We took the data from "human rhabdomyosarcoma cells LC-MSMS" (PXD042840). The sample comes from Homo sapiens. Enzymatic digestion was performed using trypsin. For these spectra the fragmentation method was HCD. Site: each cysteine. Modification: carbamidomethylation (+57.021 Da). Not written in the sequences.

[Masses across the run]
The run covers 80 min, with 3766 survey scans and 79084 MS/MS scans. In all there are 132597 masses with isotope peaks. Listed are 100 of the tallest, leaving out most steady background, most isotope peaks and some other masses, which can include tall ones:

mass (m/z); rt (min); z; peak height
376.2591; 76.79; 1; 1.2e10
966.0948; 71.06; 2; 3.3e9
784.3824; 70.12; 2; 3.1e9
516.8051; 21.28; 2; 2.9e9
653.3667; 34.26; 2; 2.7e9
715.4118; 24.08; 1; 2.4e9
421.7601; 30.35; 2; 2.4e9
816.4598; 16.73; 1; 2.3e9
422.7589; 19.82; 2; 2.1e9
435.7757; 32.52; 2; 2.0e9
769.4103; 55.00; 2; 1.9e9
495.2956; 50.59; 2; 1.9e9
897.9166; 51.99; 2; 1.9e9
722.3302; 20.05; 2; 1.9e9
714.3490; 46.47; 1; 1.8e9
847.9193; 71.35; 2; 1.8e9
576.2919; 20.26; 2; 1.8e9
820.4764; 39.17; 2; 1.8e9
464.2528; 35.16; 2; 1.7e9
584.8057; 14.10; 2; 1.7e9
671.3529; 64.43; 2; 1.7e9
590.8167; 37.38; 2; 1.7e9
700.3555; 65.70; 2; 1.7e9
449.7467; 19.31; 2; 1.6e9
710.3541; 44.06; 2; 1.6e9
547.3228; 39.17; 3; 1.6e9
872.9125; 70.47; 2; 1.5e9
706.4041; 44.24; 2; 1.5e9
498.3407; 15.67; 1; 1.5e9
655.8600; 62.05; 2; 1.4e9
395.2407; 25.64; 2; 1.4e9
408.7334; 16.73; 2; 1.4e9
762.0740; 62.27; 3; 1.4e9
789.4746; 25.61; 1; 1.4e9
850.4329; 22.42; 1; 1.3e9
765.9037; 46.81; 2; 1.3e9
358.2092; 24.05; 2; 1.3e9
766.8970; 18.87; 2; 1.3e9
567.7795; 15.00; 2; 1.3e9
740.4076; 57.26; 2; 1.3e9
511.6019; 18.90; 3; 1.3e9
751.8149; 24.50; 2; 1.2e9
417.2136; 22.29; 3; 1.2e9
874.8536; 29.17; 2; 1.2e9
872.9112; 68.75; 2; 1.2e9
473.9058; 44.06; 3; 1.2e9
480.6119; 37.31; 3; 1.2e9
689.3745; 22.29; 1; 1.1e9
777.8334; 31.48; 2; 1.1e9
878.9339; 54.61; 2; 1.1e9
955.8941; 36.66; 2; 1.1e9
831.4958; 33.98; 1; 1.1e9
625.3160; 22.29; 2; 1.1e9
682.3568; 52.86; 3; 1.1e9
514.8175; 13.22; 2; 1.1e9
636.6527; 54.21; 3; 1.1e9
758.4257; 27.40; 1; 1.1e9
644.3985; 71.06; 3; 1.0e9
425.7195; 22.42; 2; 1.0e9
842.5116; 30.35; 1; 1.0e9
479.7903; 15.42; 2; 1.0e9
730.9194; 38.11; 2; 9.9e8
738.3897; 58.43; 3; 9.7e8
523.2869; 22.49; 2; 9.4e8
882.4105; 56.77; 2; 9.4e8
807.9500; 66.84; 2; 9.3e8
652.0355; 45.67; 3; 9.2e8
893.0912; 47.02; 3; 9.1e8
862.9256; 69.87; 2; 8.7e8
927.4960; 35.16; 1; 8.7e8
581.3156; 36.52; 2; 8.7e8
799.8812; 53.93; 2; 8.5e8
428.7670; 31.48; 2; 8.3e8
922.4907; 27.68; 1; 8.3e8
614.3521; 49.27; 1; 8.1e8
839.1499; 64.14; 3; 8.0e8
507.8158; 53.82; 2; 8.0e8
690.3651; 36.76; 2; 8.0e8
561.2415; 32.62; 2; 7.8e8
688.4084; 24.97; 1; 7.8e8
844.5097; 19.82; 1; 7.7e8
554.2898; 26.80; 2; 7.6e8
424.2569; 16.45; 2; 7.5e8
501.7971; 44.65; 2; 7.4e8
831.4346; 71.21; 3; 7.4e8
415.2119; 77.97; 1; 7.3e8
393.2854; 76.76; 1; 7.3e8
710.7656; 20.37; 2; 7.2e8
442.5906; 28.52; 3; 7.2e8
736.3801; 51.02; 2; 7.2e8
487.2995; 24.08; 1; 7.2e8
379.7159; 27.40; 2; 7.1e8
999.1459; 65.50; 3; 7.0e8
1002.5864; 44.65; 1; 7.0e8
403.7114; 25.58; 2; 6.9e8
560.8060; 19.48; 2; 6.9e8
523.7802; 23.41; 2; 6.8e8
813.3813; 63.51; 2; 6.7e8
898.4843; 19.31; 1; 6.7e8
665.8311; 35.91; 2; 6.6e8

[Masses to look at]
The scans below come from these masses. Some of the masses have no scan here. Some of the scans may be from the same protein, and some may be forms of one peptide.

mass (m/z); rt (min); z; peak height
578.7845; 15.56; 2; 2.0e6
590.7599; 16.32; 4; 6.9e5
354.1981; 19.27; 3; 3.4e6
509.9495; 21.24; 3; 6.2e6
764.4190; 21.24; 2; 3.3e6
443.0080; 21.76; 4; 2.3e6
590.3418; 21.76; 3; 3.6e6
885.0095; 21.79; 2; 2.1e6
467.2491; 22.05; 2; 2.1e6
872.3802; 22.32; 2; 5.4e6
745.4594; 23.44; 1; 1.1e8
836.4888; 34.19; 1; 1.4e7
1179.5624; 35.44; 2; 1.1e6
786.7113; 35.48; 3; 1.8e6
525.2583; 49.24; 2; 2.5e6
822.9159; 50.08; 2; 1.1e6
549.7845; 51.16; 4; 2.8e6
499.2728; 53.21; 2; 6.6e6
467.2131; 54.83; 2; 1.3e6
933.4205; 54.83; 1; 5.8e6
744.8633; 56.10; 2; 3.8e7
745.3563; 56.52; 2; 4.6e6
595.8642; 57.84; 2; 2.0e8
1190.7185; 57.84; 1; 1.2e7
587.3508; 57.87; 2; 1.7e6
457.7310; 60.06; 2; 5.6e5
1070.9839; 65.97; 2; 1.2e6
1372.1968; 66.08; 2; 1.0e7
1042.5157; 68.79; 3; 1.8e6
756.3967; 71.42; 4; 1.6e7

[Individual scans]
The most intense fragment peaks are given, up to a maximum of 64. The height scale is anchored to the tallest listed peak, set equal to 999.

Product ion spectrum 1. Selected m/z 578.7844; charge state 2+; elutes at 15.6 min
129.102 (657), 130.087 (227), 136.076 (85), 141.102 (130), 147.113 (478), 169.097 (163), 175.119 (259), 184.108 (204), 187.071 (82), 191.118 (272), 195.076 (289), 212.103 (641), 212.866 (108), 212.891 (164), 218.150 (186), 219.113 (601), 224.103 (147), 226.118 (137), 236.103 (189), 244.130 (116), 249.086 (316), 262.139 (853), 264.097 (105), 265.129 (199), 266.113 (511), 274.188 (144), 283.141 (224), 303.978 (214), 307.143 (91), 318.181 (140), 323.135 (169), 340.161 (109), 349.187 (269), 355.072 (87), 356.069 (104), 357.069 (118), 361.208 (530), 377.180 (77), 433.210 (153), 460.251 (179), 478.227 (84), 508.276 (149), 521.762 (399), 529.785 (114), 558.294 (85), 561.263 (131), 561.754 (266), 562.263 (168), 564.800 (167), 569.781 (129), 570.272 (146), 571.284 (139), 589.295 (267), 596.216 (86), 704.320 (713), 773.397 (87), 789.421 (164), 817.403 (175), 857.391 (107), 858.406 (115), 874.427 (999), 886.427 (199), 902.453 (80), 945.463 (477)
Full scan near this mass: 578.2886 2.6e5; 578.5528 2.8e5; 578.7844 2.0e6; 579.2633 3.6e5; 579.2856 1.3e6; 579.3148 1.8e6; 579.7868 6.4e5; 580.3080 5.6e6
Match: NPAGLDENQAK
Estimated confidence: almost certain, 99%
From: Sodium-coupled neutral amino acid transporter 4 (SLC38A4, Q969I6)
Fragment matches: [(129.102, "y1-H2O+"), (130.087, "y1-NH3+"), (141.102, "internal PA-CO"), (147.113, "y1+"), (169.097, "internal PA"), (184.108, "a2+"), (195.076, "b2-NH3+"), (212.103, "b2+"), (218.150, "y2+"), (226.118, "internal PAG"), (265.129, "b3-H2O+"), (266.113, "b3-NH3+"), (283.141, "b3+"), (323.135, "b4-NH3+"), (340.161, "b4+"), (460.251, "y4+"), (521.762, "y10++"), (569.781, "prec-H2O++"), (570.272, "prec-NH3++"), (571.284, "y5-H2O+"), (589.295, "y5+"), (704.320, "y6+"), (817.403, "y7+"), (874.427, "y8+"), (945.463, "y9+")]

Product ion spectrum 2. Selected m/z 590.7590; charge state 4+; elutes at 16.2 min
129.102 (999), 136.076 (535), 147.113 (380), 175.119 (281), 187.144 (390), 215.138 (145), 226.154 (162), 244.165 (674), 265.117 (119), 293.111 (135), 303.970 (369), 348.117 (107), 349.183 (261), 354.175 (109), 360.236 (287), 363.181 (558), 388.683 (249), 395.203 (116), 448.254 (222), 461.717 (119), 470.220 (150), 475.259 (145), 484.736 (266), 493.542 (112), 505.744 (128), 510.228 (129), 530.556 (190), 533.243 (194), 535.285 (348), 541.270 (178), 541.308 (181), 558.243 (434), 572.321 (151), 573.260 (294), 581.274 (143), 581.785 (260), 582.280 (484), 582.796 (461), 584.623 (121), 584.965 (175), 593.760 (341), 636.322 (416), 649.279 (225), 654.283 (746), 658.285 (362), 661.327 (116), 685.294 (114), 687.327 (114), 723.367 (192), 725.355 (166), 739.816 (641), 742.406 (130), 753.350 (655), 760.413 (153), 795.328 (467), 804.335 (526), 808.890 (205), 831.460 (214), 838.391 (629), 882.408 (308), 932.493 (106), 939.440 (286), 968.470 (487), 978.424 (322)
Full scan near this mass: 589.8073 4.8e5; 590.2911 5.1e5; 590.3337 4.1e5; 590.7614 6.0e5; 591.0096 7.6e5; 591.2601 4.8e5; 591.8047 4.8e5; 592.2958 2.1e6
Match: GSLHDSGVEYEAHSDDKCEPK
Estimated confidence: almost certain, 99%
From: Sodium-coupled neutral amino acid transporter 4 (SLC38A4, Q969I6)
Fragment matches: [(129.102, "y1-H2O+"), (136.076, "Y immonium"), (147.113, "y1+"), (226.154, "y2-H2O+"), (244.165, "y2+"), (265.117, "internal EY-CO"), (293.111, "internal EY"), (388.683, "y6++"), (395.203, "b4+"), (493.542, "y12+++"), (510.228, "b5+"), (533.243, "y4+"), (558.243, "y9++"), (593.760, "y10++"), (649.279, "y11-H2O++"), (654.283, "b7+"), (658.285, "y11++"), (661.327, "y5+"), (725.355, "a8+"), (739.816, "y12++"), (753.350, "b8+"), (795.328, "y13-H2O++"), (804.335, "y13++"), (882.408, "b9+"), (978.424, "y8+")]

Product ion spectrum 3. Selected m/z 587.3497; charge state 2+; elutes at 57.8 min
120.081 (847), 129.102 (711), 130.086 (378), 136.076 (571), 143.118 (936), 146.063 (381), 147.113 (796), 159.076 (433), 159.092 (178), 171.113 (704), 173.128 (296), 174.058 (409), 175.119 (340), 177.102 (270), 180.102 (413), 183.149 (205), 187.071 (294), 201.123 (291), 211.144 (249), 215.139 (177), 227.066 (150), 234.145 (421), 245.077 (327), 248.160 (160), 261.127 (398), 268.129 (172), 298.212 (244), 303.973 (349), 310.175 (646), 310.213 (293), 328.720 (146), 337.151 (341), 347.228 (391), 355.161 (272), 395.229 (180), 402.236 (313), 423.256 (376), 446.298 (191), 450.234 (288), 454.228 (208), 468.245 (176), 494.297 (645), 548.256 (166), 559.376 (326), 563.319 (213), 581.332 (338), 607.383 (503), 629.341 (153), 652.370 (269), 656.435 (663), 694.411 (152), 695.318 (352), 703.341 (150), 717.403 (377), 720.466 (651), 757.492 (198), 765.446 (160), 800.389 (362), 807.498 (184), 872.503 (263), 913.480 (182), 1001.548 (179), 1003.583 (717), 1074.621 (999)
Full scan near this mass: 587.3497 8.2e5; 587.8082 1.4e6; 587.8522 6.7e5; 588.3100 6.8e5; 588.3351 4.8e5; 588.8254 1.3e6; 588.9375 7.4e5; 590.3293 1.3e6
Match: VAN[-17.0265]VSLLALYK
Estimated confidence: more likely than not, 75%
From: Small ribosomal subunit protein uS12 (RPS23, P62266), if the peptide is right
Fragment matches: [(129.102, "y1-H2O+"), (130.086, "y1-NH3+"), (136.076, "Y immonium"), (143.118, "a2+"), (147.113, "y1+"), (171.113, "b2+"), (268.129, "b3+"), (298.212, "internal LLA"), (310.175, "y2+"), (355.161, "internal AN[-17.0265]VS"), (423.256, "y3+"), (454.228, "b5+"), (494.297, "y4+"), (607.383, "y5+"), (720.466, "y6+"), (807.498, "y7+"), (1003.583, "y9+"), (1074.621, "y10+")]

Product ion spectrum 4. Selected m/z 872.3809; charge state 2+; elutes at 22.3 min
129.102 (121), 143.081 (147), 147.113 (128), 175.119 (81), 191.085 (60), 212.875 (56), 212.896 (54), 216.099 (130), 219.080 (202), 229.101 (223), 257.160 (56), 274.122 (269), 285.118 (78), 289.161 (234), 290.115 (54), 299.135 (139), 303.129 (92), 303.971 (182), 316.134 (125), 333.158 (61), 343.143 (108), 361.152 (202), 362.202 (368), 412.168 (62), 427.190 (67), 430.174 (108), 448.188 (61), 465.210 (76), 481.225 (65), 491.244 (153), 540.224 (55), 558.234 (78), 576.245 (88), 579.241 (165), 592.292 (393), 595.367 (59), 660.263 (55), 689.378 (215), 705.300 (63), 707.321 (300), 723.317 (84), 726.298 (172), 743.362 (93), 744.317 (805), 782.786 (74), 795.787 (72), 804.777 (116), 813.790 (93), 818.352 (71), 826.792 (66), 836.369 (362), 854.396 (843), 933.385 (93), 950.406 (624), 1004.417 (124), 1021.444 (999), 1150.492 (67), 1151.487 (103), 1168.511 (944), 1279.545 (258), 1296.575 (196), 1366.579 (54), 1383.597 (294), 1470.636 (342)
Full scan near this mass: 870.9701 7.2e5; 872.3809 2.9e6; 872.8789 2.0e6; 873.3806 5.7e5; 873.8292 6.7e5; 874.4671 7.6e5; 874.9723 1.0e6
Match: AAMSSQFANEDTESQK
Estimated confidence: almost certain, 99%
From: Sodium-coupled neutral amino acid transporter 4 (SLC38A4, Q969I6)
Fragment matches: [(129.102, "y1-H2O+"), (143.081, "b2+"), (147.113, "y1+"), (191.085, "internal MS-CO"), (216.099, "internal SQ"), (219.080, "internal MS"), (257.160, "y2-H2O+"), (274.122, "b3+"), (285.118, "internal SSQ-H2O"), (290.115, "internal AMS"), (303.129, "internal SSQ"), (333.158, "a4+"), (343.143, "b4-H2O+"), (361.152, "b4+"), (362.202, "y3+"), (430.174, "b5-H2O+"), (448.188, "b5+"), (491.244, "y4+"), (558.234, "b6-H2O+"), (576.245, "b6+"), (592.292, "y5+"), (705.300, "b7-H2O+"), (707.321, "y6+"), (723.317, "b7+"), (818.352, "y7-H2O+"), (836.369, "y7+"), (933.385, "y8-NH3+"), (950.406, "y8+"), (1004.417, "y9-NH3+"), (1021.444, "y9+"), (1150.492, "y10-H2O+"), (1151.487, "y10-NH3+"), (1168.511, "y10+"), (1279.545, "y11-NH3+"), (1296.575, "y11+"), (1366.579, "y12-NH3+"), (1383.597, "y12+"), (1470.636, "y13+")]

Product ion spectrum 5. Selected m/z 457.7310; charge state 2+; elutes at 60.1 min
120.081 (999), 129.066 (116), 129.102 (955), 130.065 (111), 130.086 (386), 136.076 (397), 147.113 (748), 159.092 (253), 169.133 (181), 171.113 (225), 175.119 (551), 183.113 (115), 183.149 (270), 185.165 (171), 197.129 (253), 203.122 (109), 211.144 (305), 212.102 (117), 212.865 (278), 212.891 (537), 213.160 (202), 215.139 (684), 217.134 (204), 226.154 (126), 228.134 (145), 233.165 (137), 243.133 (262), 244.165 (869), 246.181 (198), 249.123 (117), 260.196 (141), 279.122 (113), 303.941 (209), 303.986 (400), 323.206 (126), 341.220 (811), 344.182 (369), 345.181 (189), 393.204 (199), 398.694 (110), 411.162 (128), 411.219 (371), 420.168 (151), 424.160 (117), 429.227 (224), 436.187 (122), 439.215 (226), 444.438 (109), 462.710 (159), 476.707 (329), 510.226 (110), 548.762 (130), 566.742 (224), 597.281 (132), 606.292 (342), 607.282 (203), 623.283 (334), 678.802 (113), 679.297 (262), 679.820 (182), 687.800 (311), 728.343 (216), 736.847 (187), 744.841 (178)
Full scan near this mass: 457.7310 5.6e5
Match: none found

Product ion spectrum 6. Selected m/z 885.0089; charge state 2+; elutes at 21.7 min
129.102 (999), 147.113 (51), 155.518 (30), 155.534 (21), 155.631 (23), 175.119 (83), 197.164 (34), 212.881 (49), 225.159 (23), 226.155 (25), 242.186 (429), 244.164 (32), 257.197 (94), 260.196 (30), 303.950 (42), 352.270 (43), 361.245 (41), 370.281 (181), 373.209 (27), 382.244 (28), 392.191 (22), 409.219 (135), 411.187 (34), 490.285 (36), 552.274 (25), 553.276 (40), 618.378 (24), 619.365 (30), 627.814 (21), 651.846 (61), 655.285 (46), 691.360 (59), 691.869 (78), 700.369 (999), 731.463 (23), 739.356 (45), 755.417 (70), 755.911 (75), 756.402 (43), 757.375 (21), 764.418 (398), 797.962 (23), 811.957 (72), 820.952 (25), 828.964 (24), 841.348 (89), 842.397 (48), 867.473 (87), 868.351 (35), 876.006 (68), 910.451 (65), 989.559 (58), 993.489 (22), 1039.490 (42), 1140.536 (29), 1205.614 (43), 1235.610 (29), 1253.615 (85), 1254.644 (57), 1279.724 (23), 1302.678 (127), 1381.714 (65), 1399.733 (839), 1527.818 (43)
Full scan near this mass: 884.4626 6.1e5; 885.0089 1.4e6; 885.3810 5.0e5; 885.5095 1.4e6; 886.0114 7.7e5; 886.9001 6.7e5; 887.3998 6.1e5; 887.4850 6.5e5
Match: LKKPPTDEELKETIK
Estimated confidence: almost certain, 99%
From: Protein DEK (DEK, P35659)
Fragment matches: [(129.102, "y1-H2O+"), (147.113, "y1+"), (225.159, "b2-NH3+"), (226.155, "internal KP"), (242.186, "b2+"), (257.197, "internal KK"), (260.196, "y2+"), (352.270, "b3-H2O+"), (361.245, "y3+"), (370.281, "b3+"), (411.187, "internal PPTD"), (490.285, "y4+"), (618.378, "y5+"), (651.846, "y11++"), (691.360, "y12-H2O++"), (691.869, "y12-NH3++"), (700.369, "y12++"), (731.463, "y6+"), (755.417, "b13++"), (755.911, "y13-NH3++"), (764.418, "y13++"), (811.957, "b14++"), (876.006, "prec-H2O++"), (989.559, "y8+"), (1205.614, "y10+"), (1279.724, "b11+"), (1302.678, "y11+"), (1381.714, "y12-H2O+"), (1399.733, "y12+"), (1527.818, "y13+")]

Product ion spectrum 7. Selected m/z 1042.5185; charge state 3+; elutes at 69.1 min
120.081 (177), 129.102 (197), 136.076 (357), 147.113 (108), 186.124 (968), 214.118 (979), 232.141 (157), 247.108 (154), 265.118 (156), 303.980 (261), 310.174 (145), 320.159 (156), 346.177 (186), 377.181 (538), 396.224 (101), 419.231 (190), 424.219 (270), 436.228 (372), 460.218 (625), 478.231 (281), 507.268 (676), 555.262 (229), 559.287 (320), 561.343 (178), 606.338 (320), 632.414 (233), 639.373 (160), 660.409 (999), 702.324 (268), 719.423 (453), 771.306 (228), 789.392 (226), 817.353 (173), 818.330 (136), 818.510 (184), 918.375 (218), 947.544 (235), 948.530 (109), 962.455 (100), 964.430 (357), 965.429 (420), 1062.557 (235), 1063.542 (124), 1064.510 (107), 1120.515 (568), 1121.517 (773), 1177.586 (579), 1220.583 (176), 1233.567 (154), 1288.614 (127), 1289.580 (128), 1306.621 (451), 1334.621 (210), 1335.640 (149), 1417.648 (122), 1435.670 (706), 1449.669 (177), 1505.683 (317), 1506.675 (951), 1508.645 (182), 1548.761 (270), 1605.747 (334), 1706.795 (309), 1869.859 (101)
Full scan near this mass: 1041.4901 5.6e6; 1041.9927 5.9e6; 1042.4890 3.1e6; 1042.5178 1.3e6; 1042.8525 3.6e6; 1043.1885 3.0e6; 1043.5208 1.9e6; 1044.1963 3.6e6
Match: KITAFVPNDGCLNFIEEN[+0.9840]DEVLVAGFGR
Estimated confidence: highly likely, 85%
From: Small ribosomal subunit protein uS12 (RPS23, P62266)
Fragment matches: [(120.081, "F immonium"), (232.141, "y2+"), (320.159, "internal TAF"), (419.231, "internal TAFV"), (436.228, "y4+"), (507.268, "y5+"), (561.343, "b5+"), (606.338, "y6+"), (632.414, "a6+"), (660.409, "b6+"), (719.423, "y7+"), (789.392, "b14++"), (947.544, "y9+"), (1062.557, "y10+"), (1177.586, "y11+"), (1233.567, "y22++"), (1288.614, "y12-H2O+"), (1306.621, "y12+"), (1417.648, "y13-H2O+"), (1435.670, "y13+"), (1548.761, "y14+")]

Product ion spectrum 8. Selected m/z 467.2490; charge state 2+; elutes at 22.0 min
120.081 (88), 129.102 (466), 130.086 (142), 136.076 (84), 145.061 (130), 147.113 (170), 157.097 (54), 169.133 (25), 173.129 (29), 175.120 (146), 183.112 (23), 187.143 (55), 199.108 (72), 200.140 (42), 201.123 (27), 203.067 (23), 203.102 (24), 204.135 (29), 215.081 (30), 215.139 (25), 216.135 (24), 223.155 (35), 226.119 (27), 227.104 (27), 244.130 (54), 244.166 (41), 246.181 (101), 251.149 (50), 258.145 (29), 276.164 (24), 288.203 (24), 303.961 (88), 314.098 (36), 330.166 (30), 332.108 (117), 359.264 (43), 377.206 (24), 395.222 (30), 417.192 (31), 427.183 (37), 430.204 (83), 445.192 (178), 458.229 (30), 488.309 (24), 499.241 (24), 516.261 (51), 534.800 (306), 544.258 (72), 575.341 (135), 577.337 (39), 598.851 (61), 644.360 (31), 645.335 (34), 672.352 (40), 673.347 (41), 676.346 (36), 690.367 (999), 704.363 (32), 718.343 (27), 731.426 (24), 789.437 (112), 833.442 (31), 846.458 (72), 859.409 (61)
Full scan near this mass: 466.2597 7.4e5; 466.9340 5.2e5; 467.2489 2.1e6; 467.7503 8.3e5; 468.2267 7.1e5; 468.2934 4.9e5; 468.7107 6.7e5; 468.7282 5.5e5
Match: SGVN[+0.9840]SELVK
Estimated confidence: almost certain, 99%
From: Protein DEK (DEK, P35659)
Fragment matches: [(129.102, "y1-H2O+"), (130.086, "y1-NH3+"), (145.061, "b2+"), (147.113, "y1+"), (157.097, "internal GV"), (203.067, "internal N[+0.9840]S"), (216.135, "a3+"), (226.119, "b3-H2O+"), (244.130, "b3+"), (246.181, "y2+"), (314.098, "internal N[+0.9840]SE-H2O"), (330.166, "internal SEL"), (332.108, "internal N[+0.9840]SE"), (359.264, "y3+"), (395.222, "y7++"), (445.192, "internal N[+0.9840]SEL"), (488.309, "y4+"), (575.341, "y5+"), (672.352, "y6-H2O+"), (673.347, "y6-NH3+"), (690.367, "y6+"), (789.437, "y7+"), (846.458, "y8+")]

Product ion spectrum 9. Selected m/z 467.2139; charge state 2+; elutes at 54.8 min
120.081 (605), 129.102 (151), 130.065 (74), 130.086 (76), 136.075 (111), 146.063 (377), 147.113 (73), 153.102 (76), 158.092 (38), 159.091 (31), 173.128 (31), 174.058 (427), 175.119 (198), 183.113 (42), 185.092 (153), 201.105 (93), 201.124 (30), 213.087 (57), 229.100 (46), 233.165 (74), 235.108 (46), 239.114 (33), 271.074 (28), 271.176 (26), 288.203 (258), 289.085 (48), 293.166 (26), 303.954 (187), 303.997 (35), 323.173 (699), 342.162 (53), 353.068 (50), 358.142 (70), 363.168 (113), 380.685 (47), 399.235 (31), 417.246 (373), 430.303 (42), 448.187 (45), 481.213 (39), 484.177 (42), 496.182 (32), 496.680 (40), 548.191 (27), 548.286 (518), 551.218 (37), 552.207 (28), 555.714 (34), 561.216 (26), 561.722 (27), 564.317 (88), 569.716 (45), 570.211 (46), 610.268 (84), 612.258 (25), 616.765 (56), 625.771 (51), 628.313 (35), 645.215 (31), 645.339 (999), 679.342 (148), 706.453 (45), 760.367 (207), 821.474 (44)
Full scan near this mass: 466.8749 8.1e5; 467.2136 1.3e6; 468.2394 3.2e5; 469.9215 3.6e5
Match: [+42.0106]-MDPMELR
Estimated confidence: almost certain, 99%
From: Sodium-coupled neutral amino acid transporter 4 (SLC38A4, Q969I6)
Fragment matches: [(146.063, "a1+"), (158.092, "y1-NH3+"), (174.058, "b1+"), (175.119, "y1+"), (185.092, "internal DP-CO"), (201.105, "internal PM-CO"), (213.087, "internal DP"), (229.100, "internal PM"), (271.074, "b2-H2O+"), (271.176, "y2-NH3+"), (288.203, "y2+"), (289.085, "b2+"), (323.173, "y5++"), (358.142, "a3+"), (380.685, "y6++"), (399.235, "y3-H2O+"), (417.246, "y3+"), (548.286, "y4+"), (628.313, "y5-NH3+"), (645.339, "y5+"), (760.367, "y6+")]

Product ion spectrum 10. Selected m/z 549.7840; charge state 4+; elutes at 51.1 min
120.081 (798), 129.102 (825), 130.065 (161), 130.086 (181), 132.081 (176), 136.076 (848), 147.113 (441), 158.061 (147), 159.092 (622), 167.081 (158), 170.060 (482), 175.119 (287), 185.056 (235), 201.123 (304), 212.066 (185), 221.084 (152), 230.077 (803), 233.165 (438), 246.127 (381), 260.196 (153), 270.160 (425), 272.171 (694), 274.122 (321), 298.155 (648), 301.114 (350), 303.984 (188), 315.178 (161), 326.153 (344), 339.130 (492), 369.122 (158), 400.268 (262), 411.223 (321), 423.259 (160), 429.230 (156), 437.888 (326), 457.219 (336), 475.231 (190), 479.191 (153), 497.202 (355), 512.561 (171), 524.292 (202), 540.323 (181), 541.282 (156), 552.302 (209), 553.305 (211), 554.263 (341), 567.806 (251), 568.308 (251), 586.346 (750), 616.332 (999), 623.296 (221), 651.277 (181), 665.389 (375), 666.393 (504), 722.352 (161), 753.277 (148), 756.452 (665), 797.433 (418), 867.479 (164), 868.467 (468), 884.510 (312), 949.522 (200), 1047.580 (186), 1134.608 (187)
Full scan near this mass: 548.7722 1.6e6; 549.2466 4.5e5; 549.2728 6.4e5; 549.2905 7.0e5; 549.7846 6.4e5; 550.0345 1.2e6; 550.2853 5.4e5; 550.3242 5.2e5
Match: WKPPMIDN[-17.0265]PSYQGIWKPR
Estimated confidence: more likely than not, 70%
From: Calnexin (CANX, P27824), if the peptide is right
Fragment matches: [(136.076, "Y immonium"), (159.092, "W immonium"), (175.119, "y1+"), (272.171, "y2+"), (298.155, "b2-NH3+"), (315.178, "b2+"), (326.153, "internal PPM"), (400.268, "y3+"), (411.223, "y10+++"), (524.292, "y8++"), (554.263, "internal PPMID"), (567.806, "y9++"), (568.308, "y9++ M+1"), (586.346, "y4+"), (616.332, "y10++"), (623.296, "b5-NH3+"), (651.277, "internal PPMIDN[-17.0265]"), (722.352, "y12++"), (756.452, "y6+"), (867.479, "y7-NH3+"), (884.510, "y7+"), (1047.580, "y8+"), (1134.608, "y9+")]

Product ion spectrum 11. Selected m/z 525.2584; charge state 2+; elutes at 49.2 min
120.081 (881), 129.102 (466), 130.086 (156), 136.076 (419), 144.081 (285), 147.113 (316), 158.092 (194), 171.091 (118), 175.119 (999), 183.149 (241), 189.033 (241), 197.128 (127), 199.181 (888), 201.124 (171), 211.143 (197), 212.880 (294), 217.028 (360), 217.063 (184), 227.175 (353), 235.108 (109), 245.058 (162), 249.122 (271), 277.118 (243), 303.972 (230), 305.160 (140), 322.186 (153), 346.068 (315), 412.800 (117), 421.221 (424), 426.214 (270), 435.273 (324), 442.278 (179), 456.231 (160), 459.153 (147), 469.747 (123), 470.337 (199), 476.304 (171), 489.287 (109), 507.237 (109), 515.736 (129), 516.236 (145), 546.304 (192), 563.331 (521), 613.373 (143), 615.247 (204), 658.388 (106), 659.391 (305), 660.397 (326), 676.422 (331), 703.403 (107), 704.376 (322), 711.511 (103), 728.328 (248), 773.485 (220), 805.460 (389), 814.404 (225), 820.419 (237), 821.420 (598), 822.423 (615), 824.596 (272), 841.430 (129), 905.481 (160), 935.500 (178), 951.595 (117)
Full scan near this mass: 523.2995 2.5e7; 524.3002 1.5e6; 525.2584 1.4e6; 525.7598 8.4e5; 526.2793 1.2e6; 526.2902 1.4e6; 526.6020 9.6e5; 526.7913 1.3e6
Match: M[+15.9949]D[-18.0106]ELQLFR
Estimated confidence: highly likely, 90%
From: Transitional endoplasmic reticulum ATPase (VCP, P55072)
Fragment matches: [(120.081, "F immonium"), (158.092, "y1-NH3+"), (175.119, "y1+"), (217.063, "a2+"), (245.058, "b2+"), (305.160, "y2-NH3+"), (322.186, "y2+"), (435.273, "y3+"), (546.304, "y4-NH3+"), (563.331, "y4+"), (615.247, "b5+"), (659.391, "y5-NH3+"), (676.422, "y5+"), (728.328, "b6+"), (805.460, "y6+")]

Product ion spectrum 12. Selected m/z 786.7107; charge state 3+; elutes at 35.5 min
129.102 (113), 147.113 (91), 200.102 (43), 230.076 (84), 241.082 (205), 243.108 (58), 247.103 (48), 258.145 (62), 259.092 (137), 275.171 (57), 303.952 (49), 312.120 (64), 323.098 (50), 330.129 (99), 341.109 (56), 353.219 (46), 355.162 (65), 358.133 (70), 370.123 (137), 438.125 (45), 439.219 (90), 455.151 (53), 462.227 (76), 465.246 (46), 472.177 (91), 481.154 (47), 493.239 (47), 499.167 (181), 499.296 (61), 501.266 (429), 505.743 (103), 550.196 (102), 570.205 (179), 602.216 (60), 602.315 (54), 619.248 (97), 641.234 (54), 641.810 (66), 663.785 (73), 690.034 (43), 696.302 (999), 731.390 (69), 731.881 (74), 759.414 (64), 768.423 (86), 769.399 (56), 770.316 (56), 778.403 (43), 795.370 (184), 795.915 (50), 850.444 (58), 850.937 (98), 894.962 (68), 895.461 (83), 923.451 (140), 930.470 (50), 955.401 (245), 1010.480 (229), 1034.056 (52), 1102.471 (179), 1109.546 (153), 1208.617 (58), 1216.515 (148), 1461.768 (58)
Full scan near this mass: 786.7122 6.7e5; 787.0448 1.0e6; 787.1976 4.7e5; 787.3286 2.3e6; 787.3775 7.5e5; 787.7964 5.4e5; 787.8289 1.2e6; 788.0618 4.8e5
Match: [-17.0265]-QEEEAAQQGPVVVSPASDYKDK
Estimated confidence: almost certain, 99%
From: Sperm-associated antigen 7 (SPAG7, O75391)
Fragment matches: [(129.102, "y1-H2O+"), (147.113, "y1+"), (241.082, "b2+"), (312.120, "internal EEA-H2O"), (330.129, "internal EEA"), (353.219, "internal GPVV"), (370.123, "b3+"), (462.227, "y8++"), (481.154, "b4-H2O+"), (499.167, "b4+"), (505.743, "y9++"), (570.205, "b5+"), (641.234, "b6+"), (731.390, "y14++"), (850.444, "y16-H2O++"), (850.937, "y16-NH3++"), (894.962, "y17++"), (895.461, "y17++ M+1"), (923.451, "y8+"), (930.470, "y18++"), (1010.480, "y9+"), (1109.546, "y10+"), (1208.617, "y11+"), (1461.768, "y14+")]

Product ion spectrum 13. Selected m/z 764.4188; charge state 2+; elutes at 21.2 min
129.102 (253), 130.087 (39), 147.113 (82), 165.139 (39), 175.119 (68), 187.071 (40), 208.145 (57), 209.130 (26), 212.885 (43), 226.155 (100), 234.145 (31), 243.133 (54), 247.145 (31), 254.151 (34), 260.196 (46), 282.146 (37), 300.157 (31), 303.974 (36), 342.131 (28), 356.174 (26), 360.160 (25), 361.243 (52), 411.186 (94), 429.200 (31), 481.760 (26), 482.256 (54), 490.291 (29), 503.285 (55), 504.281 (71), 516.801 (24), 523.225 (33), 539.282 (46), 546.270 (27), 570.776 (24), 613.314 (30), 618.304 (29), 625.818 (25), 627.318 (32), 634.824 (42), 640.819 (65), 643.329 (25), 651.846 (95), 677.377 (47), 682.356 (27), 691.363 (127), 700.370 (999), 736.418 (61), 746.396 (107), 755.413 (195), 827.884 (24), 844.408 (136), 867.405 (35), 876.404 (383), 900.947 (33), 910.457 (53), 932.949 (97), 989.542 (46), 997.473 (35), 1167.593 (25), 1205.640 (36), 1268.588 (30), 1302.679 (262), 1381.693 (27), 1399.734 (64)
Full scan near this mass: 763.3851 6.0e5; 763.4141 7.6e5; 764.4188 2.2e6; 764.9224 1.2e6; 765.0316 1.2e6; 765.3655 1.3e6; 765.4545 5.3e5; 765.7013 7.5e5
Compared with scan 6, the neutral mass is about 241.18 Da lighter. Shared peaks include scan 6's y3+, y4+, y8+, y10+, y11+, y11++, y12+ and y12++. Moved by the same mass, divided by the ion's charge: scan 6's b13++ to 634.824 (b11++ here), b14++ to 691.363 (b12++ here).
Match: KPPTDEELKETIK
Estimated confidence: almost certain, 99%
From: Protein DEK (DEK, P35659)
Fragment matches: [(129.102, "y1-H2O+"), (130.087, "y1-NH3+"), (147.113, "y1+"), (208.145, "b2-H2O+"), (209.130, "b2-NH3+"), (226.155, "b2+"), (243.133, "internal EL"), (260.196, "y2+"), (361.243, "y3+"), (411.186, "internal PPTD"), (490.291, "y4+"), (539.282, "b5+"), (625.818, "b11-H2O++"), (634.824, "b11++"), (643.329, "y11-NH3++"), (651.846, "y11++"), (682.356, "b12-H2O++"), (691.363, "b12++"), (700.370, "y12++"), (755.413, "prec-H2O++"), (910.457, "b8+"), (989.542, "y8+"), (1167.593, "b10+"), (1205.640, "y10+"), (1302.679, "y11+"), (1399.734, "y12+")]

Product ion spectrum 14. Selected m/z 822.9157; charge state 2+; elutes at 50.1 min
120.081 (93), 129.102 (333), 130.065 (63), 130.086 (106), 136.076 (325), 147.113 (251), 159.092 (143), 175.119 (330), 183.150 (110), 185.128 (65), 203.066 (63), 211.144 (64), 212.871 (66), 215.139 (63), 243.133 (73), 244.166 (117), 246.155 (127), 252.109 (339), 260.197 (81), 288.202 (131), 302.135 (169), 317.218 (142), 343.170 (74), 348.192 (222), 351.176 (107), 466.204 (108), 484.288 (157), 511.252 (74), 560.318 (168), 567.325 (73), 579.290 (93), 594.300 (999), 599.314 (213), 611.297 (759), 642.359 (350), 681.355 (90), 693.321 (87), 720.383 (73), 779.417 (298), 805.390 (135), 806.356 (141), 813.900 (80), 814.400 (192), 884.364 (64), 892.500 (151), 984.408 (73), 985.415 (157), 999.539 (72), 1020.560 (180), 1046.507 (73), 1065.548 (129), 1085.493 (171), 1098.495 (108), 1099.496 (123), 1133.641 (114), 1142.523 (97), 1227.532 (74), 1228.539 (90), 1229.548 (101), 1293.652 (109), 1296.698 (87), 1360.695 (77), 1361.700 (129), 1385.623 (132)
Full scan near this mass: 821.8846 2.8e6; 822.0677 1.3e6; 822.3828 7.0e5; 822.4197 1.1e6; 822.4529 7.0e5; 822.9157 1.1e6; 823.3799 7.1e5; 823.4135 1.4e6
Match: RIVDDWANDGWGLK
Estimated confidence: almost certain, 99%
From: Calnexin (CANX, P27824)
Fragment matches: [(129.102, "y1-H2O+"), (130.086, "y1-NH3+"), (147.113, "y1+"), (159.092, "W immonium"), (260.197, "y2+"), (317.218, "y3+"), (484.288, "b4+"), (560.318, "y5+"), (599.314, "b5+"), (693.321, "b12++"), (813.900, "prec-H2O++"), (814.400, "prec-NH3++"), (1046.507, "y9+"), (1085.493, "b9+"), (1142.523, "b10+"), (1385.623, "b12+")]

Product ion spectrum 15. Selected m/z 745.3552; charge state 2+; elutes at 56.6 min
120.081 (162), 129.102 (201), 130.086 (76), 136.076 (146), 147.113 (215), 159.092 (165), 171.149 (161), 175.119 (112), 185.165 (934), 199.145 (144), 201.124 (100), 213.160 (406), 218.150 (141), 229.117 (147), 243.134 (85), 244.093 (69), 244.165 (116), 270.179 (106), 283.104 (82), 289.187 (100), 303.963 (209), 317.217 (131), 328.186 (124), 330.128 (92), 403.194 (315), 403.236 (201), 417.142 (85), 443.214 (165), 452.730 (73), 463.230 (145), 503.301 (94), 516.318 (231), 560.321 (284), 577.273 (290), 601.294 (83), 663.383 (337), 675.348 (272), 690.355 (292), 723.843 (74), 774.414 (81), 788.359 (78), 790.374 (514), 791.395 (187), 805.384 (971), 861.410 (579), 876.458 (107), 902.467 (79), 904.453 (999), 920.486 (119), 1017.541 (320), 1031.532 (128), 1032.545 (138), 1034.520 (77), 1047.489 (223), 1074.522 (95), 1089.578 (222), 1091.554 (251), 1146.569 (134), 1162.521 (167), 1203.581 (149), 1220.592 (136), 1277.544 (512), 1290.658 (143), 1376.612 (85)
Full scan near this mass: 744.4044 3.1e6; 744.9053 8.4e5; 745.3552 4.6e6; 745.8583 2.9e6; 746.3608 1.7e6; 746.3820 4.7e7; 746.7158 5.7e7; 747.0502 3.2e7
Against scan 14, the neutral mass is about 155.12 Da lighter. The peaks in common include that scan's y1+, y3+ and y5+.
Match: IVDDWAN[+0.9840]DGWGLK
Estimated confidence: almost certain, 99%
From: Calnexin (CANX, P27824)
Fragment matches: [(129.102, "y1-H2O+"), (130.086, "y1-NH3+"), (147.113, "y1+"), (159.092, "W immonium"), (185.165, "a2+"), (213.160, "b2+"), (317.217, "y3+"), (328.186, "b3+"), (330.128, "internal VDD"), (417.142, "internal DDW"), (443.214, "b4+"), (503.301, "y4+"), (560.321, "y5+"), (675.348, "y6+"), (790.374, "y7+"), (861.410, "y8+"), (1047.489, "y9+"), (1162.521, "y10+"), (1277.544, "y11+"), (1376.612, "y12+")]

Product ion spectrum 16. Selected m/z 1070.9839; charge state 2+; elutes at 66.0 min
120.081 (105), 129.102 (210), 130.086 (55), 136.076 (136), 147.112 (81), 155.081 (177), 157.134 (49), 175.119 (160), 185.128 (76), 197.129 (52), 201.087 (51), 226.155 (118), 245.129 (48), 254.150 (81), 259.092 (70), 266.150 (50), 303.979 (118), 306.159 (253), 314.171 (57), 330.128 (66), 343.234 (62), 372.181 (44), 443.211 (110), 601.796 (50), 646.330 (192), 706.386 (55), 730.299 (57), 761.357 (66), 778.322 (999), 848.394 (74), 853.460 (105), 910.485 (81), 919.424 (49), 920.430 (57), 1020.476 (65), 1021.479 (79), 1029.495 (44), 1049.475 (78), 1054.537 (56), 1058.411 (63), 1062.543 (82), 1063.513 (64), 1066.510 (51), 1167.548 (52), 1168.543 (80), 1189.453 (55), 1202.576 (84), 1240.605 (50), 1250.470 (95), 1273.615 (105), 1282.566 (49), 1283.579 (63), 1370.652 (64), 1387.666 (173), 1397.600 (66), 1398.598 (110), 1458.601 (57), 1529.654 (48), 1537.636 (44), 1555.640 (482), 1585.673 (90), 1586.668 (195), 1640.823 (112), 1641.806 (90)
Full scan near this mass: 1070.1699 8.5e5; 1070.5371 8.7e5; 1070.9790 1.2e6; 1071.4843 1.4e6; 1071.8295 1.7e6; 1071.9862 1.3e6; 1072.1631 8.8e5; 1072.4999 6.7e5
Match: IAEELGMDDFTASN[+0.9840]GWLDR
Estimated confidence: almost certain, 99%
From: Major centromere autoantigen B (CENPB, P07199)
Fragment matches: [(120.081, "F immonium"), (157.134, "a2+"), (175.119, "y1+"), (185.128, "b2+"), (314.171, "b3+"), (443.211, "b4+"), (646.330, "y5+"), (761.357, "y6+"), (848.394, "y7+"), (919.424, "y8+"), (1020.476, "y9+"), (1021.479, "y9+ M+1"), (1167.548, "y10+"), (1282.566, "y11+"), (1283.579, "y11+ M+1"), (1397.600, "y12+"), (1398.598, "y12+ M+1"), (1585.673, "y14+")]

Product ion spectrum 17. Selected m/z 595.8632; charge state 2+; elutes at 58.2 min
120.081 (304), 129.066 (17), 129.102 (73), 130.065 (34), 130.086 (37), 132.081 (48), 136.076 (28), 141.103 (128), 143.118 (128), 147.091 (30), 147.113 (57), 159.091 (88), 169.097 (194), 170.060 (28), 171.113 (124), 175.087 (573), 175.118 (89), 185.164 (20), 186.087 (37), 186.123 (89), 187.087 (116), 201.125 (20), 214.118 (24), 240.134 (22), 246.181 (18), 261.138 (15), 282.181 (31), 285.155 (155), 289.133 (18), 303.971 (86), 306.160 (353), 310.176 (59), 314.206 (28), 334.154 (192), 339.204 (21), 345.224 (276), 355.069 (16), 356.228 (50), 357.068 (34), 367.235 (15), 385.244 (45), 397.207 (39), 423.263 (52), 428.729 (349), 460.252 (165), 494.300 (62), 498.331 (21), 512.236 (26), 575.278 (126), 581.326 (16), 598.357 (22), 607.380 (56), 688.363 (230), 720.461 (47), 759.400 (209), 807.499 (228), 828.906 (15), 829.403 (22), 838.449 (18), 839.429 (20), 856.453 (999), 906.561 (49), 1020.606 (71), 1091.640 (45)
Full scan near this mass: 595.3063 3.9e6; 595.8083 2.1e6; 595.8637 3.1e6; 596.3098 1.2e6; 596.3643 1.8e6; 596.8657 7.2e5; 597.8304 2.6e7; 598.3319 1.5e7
Match: VANVSLLALYK
Estimated confidence: almost certain, 99%
From: Small ribosomal subunit protein uS12 (RPS23, P62266)
Fragment matches: [(129.102, "y1-H2O+"), (130.086, "y1-NH3+"), (136.076, "Y immonium"), (143.118, "a2+"), (147.113, "y1+"), (171.113, "b2+"), (285.155, "b3+"), (310.176, "y2+"), (423.263, "y3+"), (494.300, "y4+"), (607.380, "y5+"), (720.461, "y6+"), (807.499, "y7+"), (906.561, "y8+"), (1020.606, "y9+"), (1091.640, "y10+")]
Likely interfering peptide: FWPAIDDGLR (2+), giving y1+ 175.118, b2+ 334.154, y3+ 345.224, y4+ 460.252, y5+ 575.278, y6+ 688.363, y7+ 759.400, y8+ 856.453

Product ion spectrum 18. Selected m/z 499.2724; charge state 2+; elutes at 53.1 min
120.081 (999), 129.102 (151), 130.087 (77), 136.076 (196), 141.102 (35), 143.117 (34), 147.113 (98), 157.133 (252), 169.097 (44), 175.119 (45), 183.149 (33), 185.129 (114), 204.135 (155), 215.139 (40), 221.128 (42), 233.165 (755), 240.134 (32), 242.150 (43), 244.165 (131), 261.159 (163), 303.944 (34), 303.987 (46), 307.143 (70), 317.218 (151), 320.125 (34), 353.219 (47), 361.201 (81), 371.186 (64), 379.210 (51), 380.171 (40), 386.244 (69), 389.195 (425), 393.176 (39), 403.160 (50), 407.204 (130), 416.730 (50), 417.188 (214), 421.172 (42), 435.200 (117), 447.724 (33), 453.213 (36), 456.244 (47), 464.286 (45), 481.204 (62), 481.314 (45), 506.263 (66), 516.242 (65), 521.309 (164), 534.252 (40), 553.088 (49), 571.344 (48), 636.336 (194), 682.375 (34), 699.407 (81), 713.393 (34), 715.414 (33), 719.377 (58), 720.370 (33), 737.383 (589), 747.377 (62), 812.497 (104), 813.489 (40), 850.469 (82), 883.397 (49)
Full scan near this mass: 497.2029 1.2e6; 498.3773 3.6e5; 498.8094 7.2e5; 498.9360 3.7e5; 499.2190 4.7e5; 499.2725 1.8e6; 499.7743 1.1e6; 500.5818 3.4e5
Match: FLTN[+0.9840]GFLGK
Estimated confidence: almost certain, 99%
From: Sodium-coupled neutral amino acid transporter 4 (SLC38A4, Q969I6)
Fragment matches: [(120.081, "F immonium"), (129.102, "y1-H2O+"), (130.087, "y1-NH3+"), (147.113, "y1+"), (204.135, "y2+"), (215.139, "internal LT"), (233.165, "a2+"), (261.159, "b2+"), (317.218, "y3+"), (320.125, "internal N[+0.9840]GF"), (416.730, "y8-H2O++"), (421.172, "internal TN[+0.9840]GF"), (464.286, "y4+"), (506.263, "a5+"), (516.242, "b5-H2O+"), (521.309, "y5+"), (534.252, "b5+"), (636.336, "y6+"), (719.377, "y7-H2O+"), (737.383, "y7+"), (850.469, "y8+")]

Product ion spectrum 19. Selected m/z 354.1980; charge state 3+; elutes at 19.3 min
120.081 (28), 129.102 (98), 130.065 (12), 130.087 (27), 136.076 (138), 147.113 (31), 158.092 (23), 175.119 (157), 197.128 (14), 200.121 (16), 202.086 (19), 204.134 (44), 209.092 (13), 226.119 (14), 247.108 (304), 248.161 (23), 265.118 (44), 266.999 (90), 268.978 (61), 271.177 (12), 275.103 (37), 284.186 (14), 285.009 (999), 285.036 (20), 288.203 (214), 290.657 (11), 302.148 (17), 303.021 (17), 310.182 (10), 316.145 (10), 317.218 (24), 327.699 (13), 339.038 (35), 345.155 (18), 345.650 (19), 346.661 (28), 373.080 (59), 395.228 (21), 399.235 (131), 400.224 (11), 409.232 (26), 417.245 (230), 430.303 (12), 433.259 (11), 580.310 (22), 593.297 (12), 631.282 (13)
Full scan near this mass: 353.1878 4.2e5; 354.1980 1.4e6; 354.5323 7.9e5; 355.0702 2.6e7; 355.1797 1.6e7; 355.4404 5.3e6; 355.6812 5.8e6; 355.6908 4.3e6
Match: DKYSHLIGK
Estimated confidence: highly likely, 90%
From: Sperm-associated antigen 7 (SPAG7, O75391)
Fragment matches: [(129.102, "y1-H2O+"), (130.087, "y1-NH3+"), (136.076, "Y immonium"), (147.113, "y1+"), (204.134, "y2+"), (226.119, "b2-H2O+"), (284.186, "y5++"), (316.145, "b5++"), (317.218, "y3+"), (327.699, "y6++"), (400.224, "y7-H2O++"), (409.232, "y7++"), (430.303, "y4+"), (631.282, "b5+")]

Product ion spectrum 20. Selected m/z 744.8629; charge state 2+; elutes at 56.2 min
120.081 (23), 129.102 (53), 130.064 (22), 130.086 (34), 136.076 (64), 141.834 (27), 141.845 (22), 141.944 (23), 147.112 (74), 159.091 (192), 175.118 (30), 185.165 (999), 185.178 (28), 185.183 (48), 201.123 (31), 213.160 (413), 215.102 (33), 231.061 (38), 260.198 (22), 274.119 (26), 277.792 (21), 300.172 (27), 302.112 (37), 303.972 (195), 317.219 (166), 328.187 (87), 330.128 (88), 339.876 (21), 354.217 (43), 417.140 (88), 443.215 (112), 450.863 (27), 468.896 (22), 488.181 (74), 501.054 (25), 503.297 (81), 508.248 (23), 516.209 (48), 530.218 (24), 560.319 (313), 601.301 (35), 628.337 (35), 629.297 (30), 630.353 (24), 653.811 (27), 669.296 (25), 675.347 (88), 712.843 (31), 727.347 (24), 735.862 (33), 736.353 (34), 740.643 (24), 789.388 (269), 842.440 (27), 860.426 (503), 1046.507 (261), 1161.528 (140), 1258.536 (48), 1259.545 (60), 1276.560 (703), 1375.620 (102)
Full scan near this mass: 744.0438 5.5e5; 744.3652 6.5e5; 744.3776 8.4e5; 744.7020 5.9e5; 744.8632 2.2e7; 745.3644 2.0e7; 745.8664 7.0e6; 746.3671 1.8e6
Relative to scan 15, this peptide measures about 0.98 Da lighter. Recurring here: scan 15's b2+, b3+, b4+, y1+, y3+, y4+, y5+ and y6+. Moved by the same mass: scan 15's y7+ to 789.388, y8+ to 860.426, y9+ to 1046.507, y10+ to 1161.528, y11+ to 1276.560.
Match: IVDDWANDGWGLK
Estimated confidence: almost certain, 99%
From: Calnexin (CANX, P27824)
Fragment matches: [(129.102, "y1-H2O+"), (130.086, "y1-NH3+"), (147.112, "y1+"), (159.091, "W immonium"), (185.165, "a2+"), (213.160, "b2+"), (215.102, "internal VD"), (231.061, "internal DD"), (260.198, "y2+"), (274.119, "internal DW-CO"), (302.112, "internal DW"), (317.219, "y3+"), (328.187, "b3+"), (330.128, "internal VDD"), (417.140, "internal DDW"), (443.215, "b4+"), (488.181, "internal DDWA"), (503.297, "y4+"), (516.209, "internal VDDW"), (560.319, "y5+"), (601.301, "a5+"), (629.297, "b5+"), (675.347, "y6+"), (735.862, "prec-H2O++"), (736.353, "prec-NH3++"), (789.388, "y7+"), (860.426, "y8+"), (1046.507, "y9+"), (1161.528, "y10+"), (1258.536, "y11-H2O+"), (1259.545, "y11-NH3+"), (1276.560, "y11+"), (1375.620, "y12+")]

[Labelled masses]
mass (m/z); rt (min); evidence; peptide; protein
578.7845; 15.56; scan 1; NPAGLDENQAK; SLC38A4
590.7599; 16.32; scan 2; GSLHDSGVEYEAHSDDKCEPK; SLC38A4
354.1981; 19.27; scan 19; DKYSHLIGK; SPAG7
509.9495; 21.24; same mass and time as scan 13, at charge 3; KPPTDEELKETIK; DEK
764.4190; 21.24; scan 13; KPPTDEELKETIK; DEK
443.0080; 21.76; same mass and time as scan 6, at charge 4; LKKPPTDEELKETIK; DEK
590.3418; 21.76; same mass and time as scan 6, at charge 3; LKKPPTDEELKETIK; DEK
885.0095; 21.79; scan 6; LKKPPTDEELKETIK; DEK
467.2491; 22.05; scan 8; SGVN[+0.9840]SELVK; DEK
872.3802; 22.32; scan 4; AAMSSQFANEDTESQK; SLC38A4
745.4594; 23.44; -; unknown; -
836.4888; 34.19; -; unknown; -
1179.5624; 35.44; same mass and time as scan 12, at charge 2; [-17.0265]-QEEEAAQQGPVVVSPASDYKDK; SPAG7
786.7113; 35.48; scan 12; [-17.0265]-QEEEAAQQGPVVVSPASDYKDK; SPAG7
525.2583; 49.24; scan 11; M[+15.9949]D[-18.0106]ELQLFR; VCP
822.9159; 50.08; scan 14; RIVDDWANDGWGLK; CANX
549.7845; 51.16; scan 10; WKPPMIDN[-17.0265]PSYQGIWKPR (uncertain); CANX, if the peptide is right
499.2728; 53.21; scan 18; FLTN[+0.9840]GFLGK; SLC38A4
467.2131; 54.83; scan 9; [+42.0106]-MDPMELR; SLC38A4
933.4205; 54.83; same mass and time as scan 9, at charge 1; [+42.0106]-MDPMELR; SLC38A4
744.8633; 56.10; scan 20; IVDDWANDGWGLK; CANX
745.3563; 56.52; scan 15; IVDDWAN[+0.9840]DGWGLK; CANX
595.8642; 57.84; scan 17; VANVSLLALYK; RPS23
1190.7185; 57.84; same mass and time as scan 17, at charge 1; VANVSLLALYK; RPS23
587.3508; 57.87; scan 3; VAN[-17.0265]VSLLALYK (uncertain); RPS23, if the peptide is right
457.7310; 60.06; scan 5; unknown; -
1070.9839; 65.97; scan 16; IAEELGMDDFTASN[+0.9840]GWLDR; CENPB
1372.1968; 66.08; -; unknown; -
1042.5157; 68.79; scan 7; KITAFVPNDGCLNFIEEN[+0.9840]DEVLVAGFGR; RPS23
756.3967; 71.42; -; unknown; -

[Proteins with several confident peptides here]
- Scans 1, 2, 4, 9 and 18: 5 peptides of Sodium-coupled neutral amino acid transporter 4 (SLC38A4, Q969I6). These scans cover residues 1-7, 36-60 and 293-324 of its 547 residues.
- Scans 6, 8 and 13: 3 peptides of Protein DEK (DEK, P35659). These scans cover residues 169-177 and 316-330 of its 375 residues.
- Scans 7 and 17: 2 peptides of Small ribosomal subunit protein uS12 (RPS23, P62266). These scans cover residues 80-107 and 125-135 of its 143 residues. Scan 3 may belong here too.
- Scans 12 and 19: 2 peptides of Sperm-associated antigen 7 (SPAG7, O75391). These scans cover residues 145-173 of its 227 residues.
- Scans 14, 15 and 20: 2 peptides of Calnexin (CANX, P27824). These scans cover residues 445-458 of its 592 residues. Scan 10 may belong here too.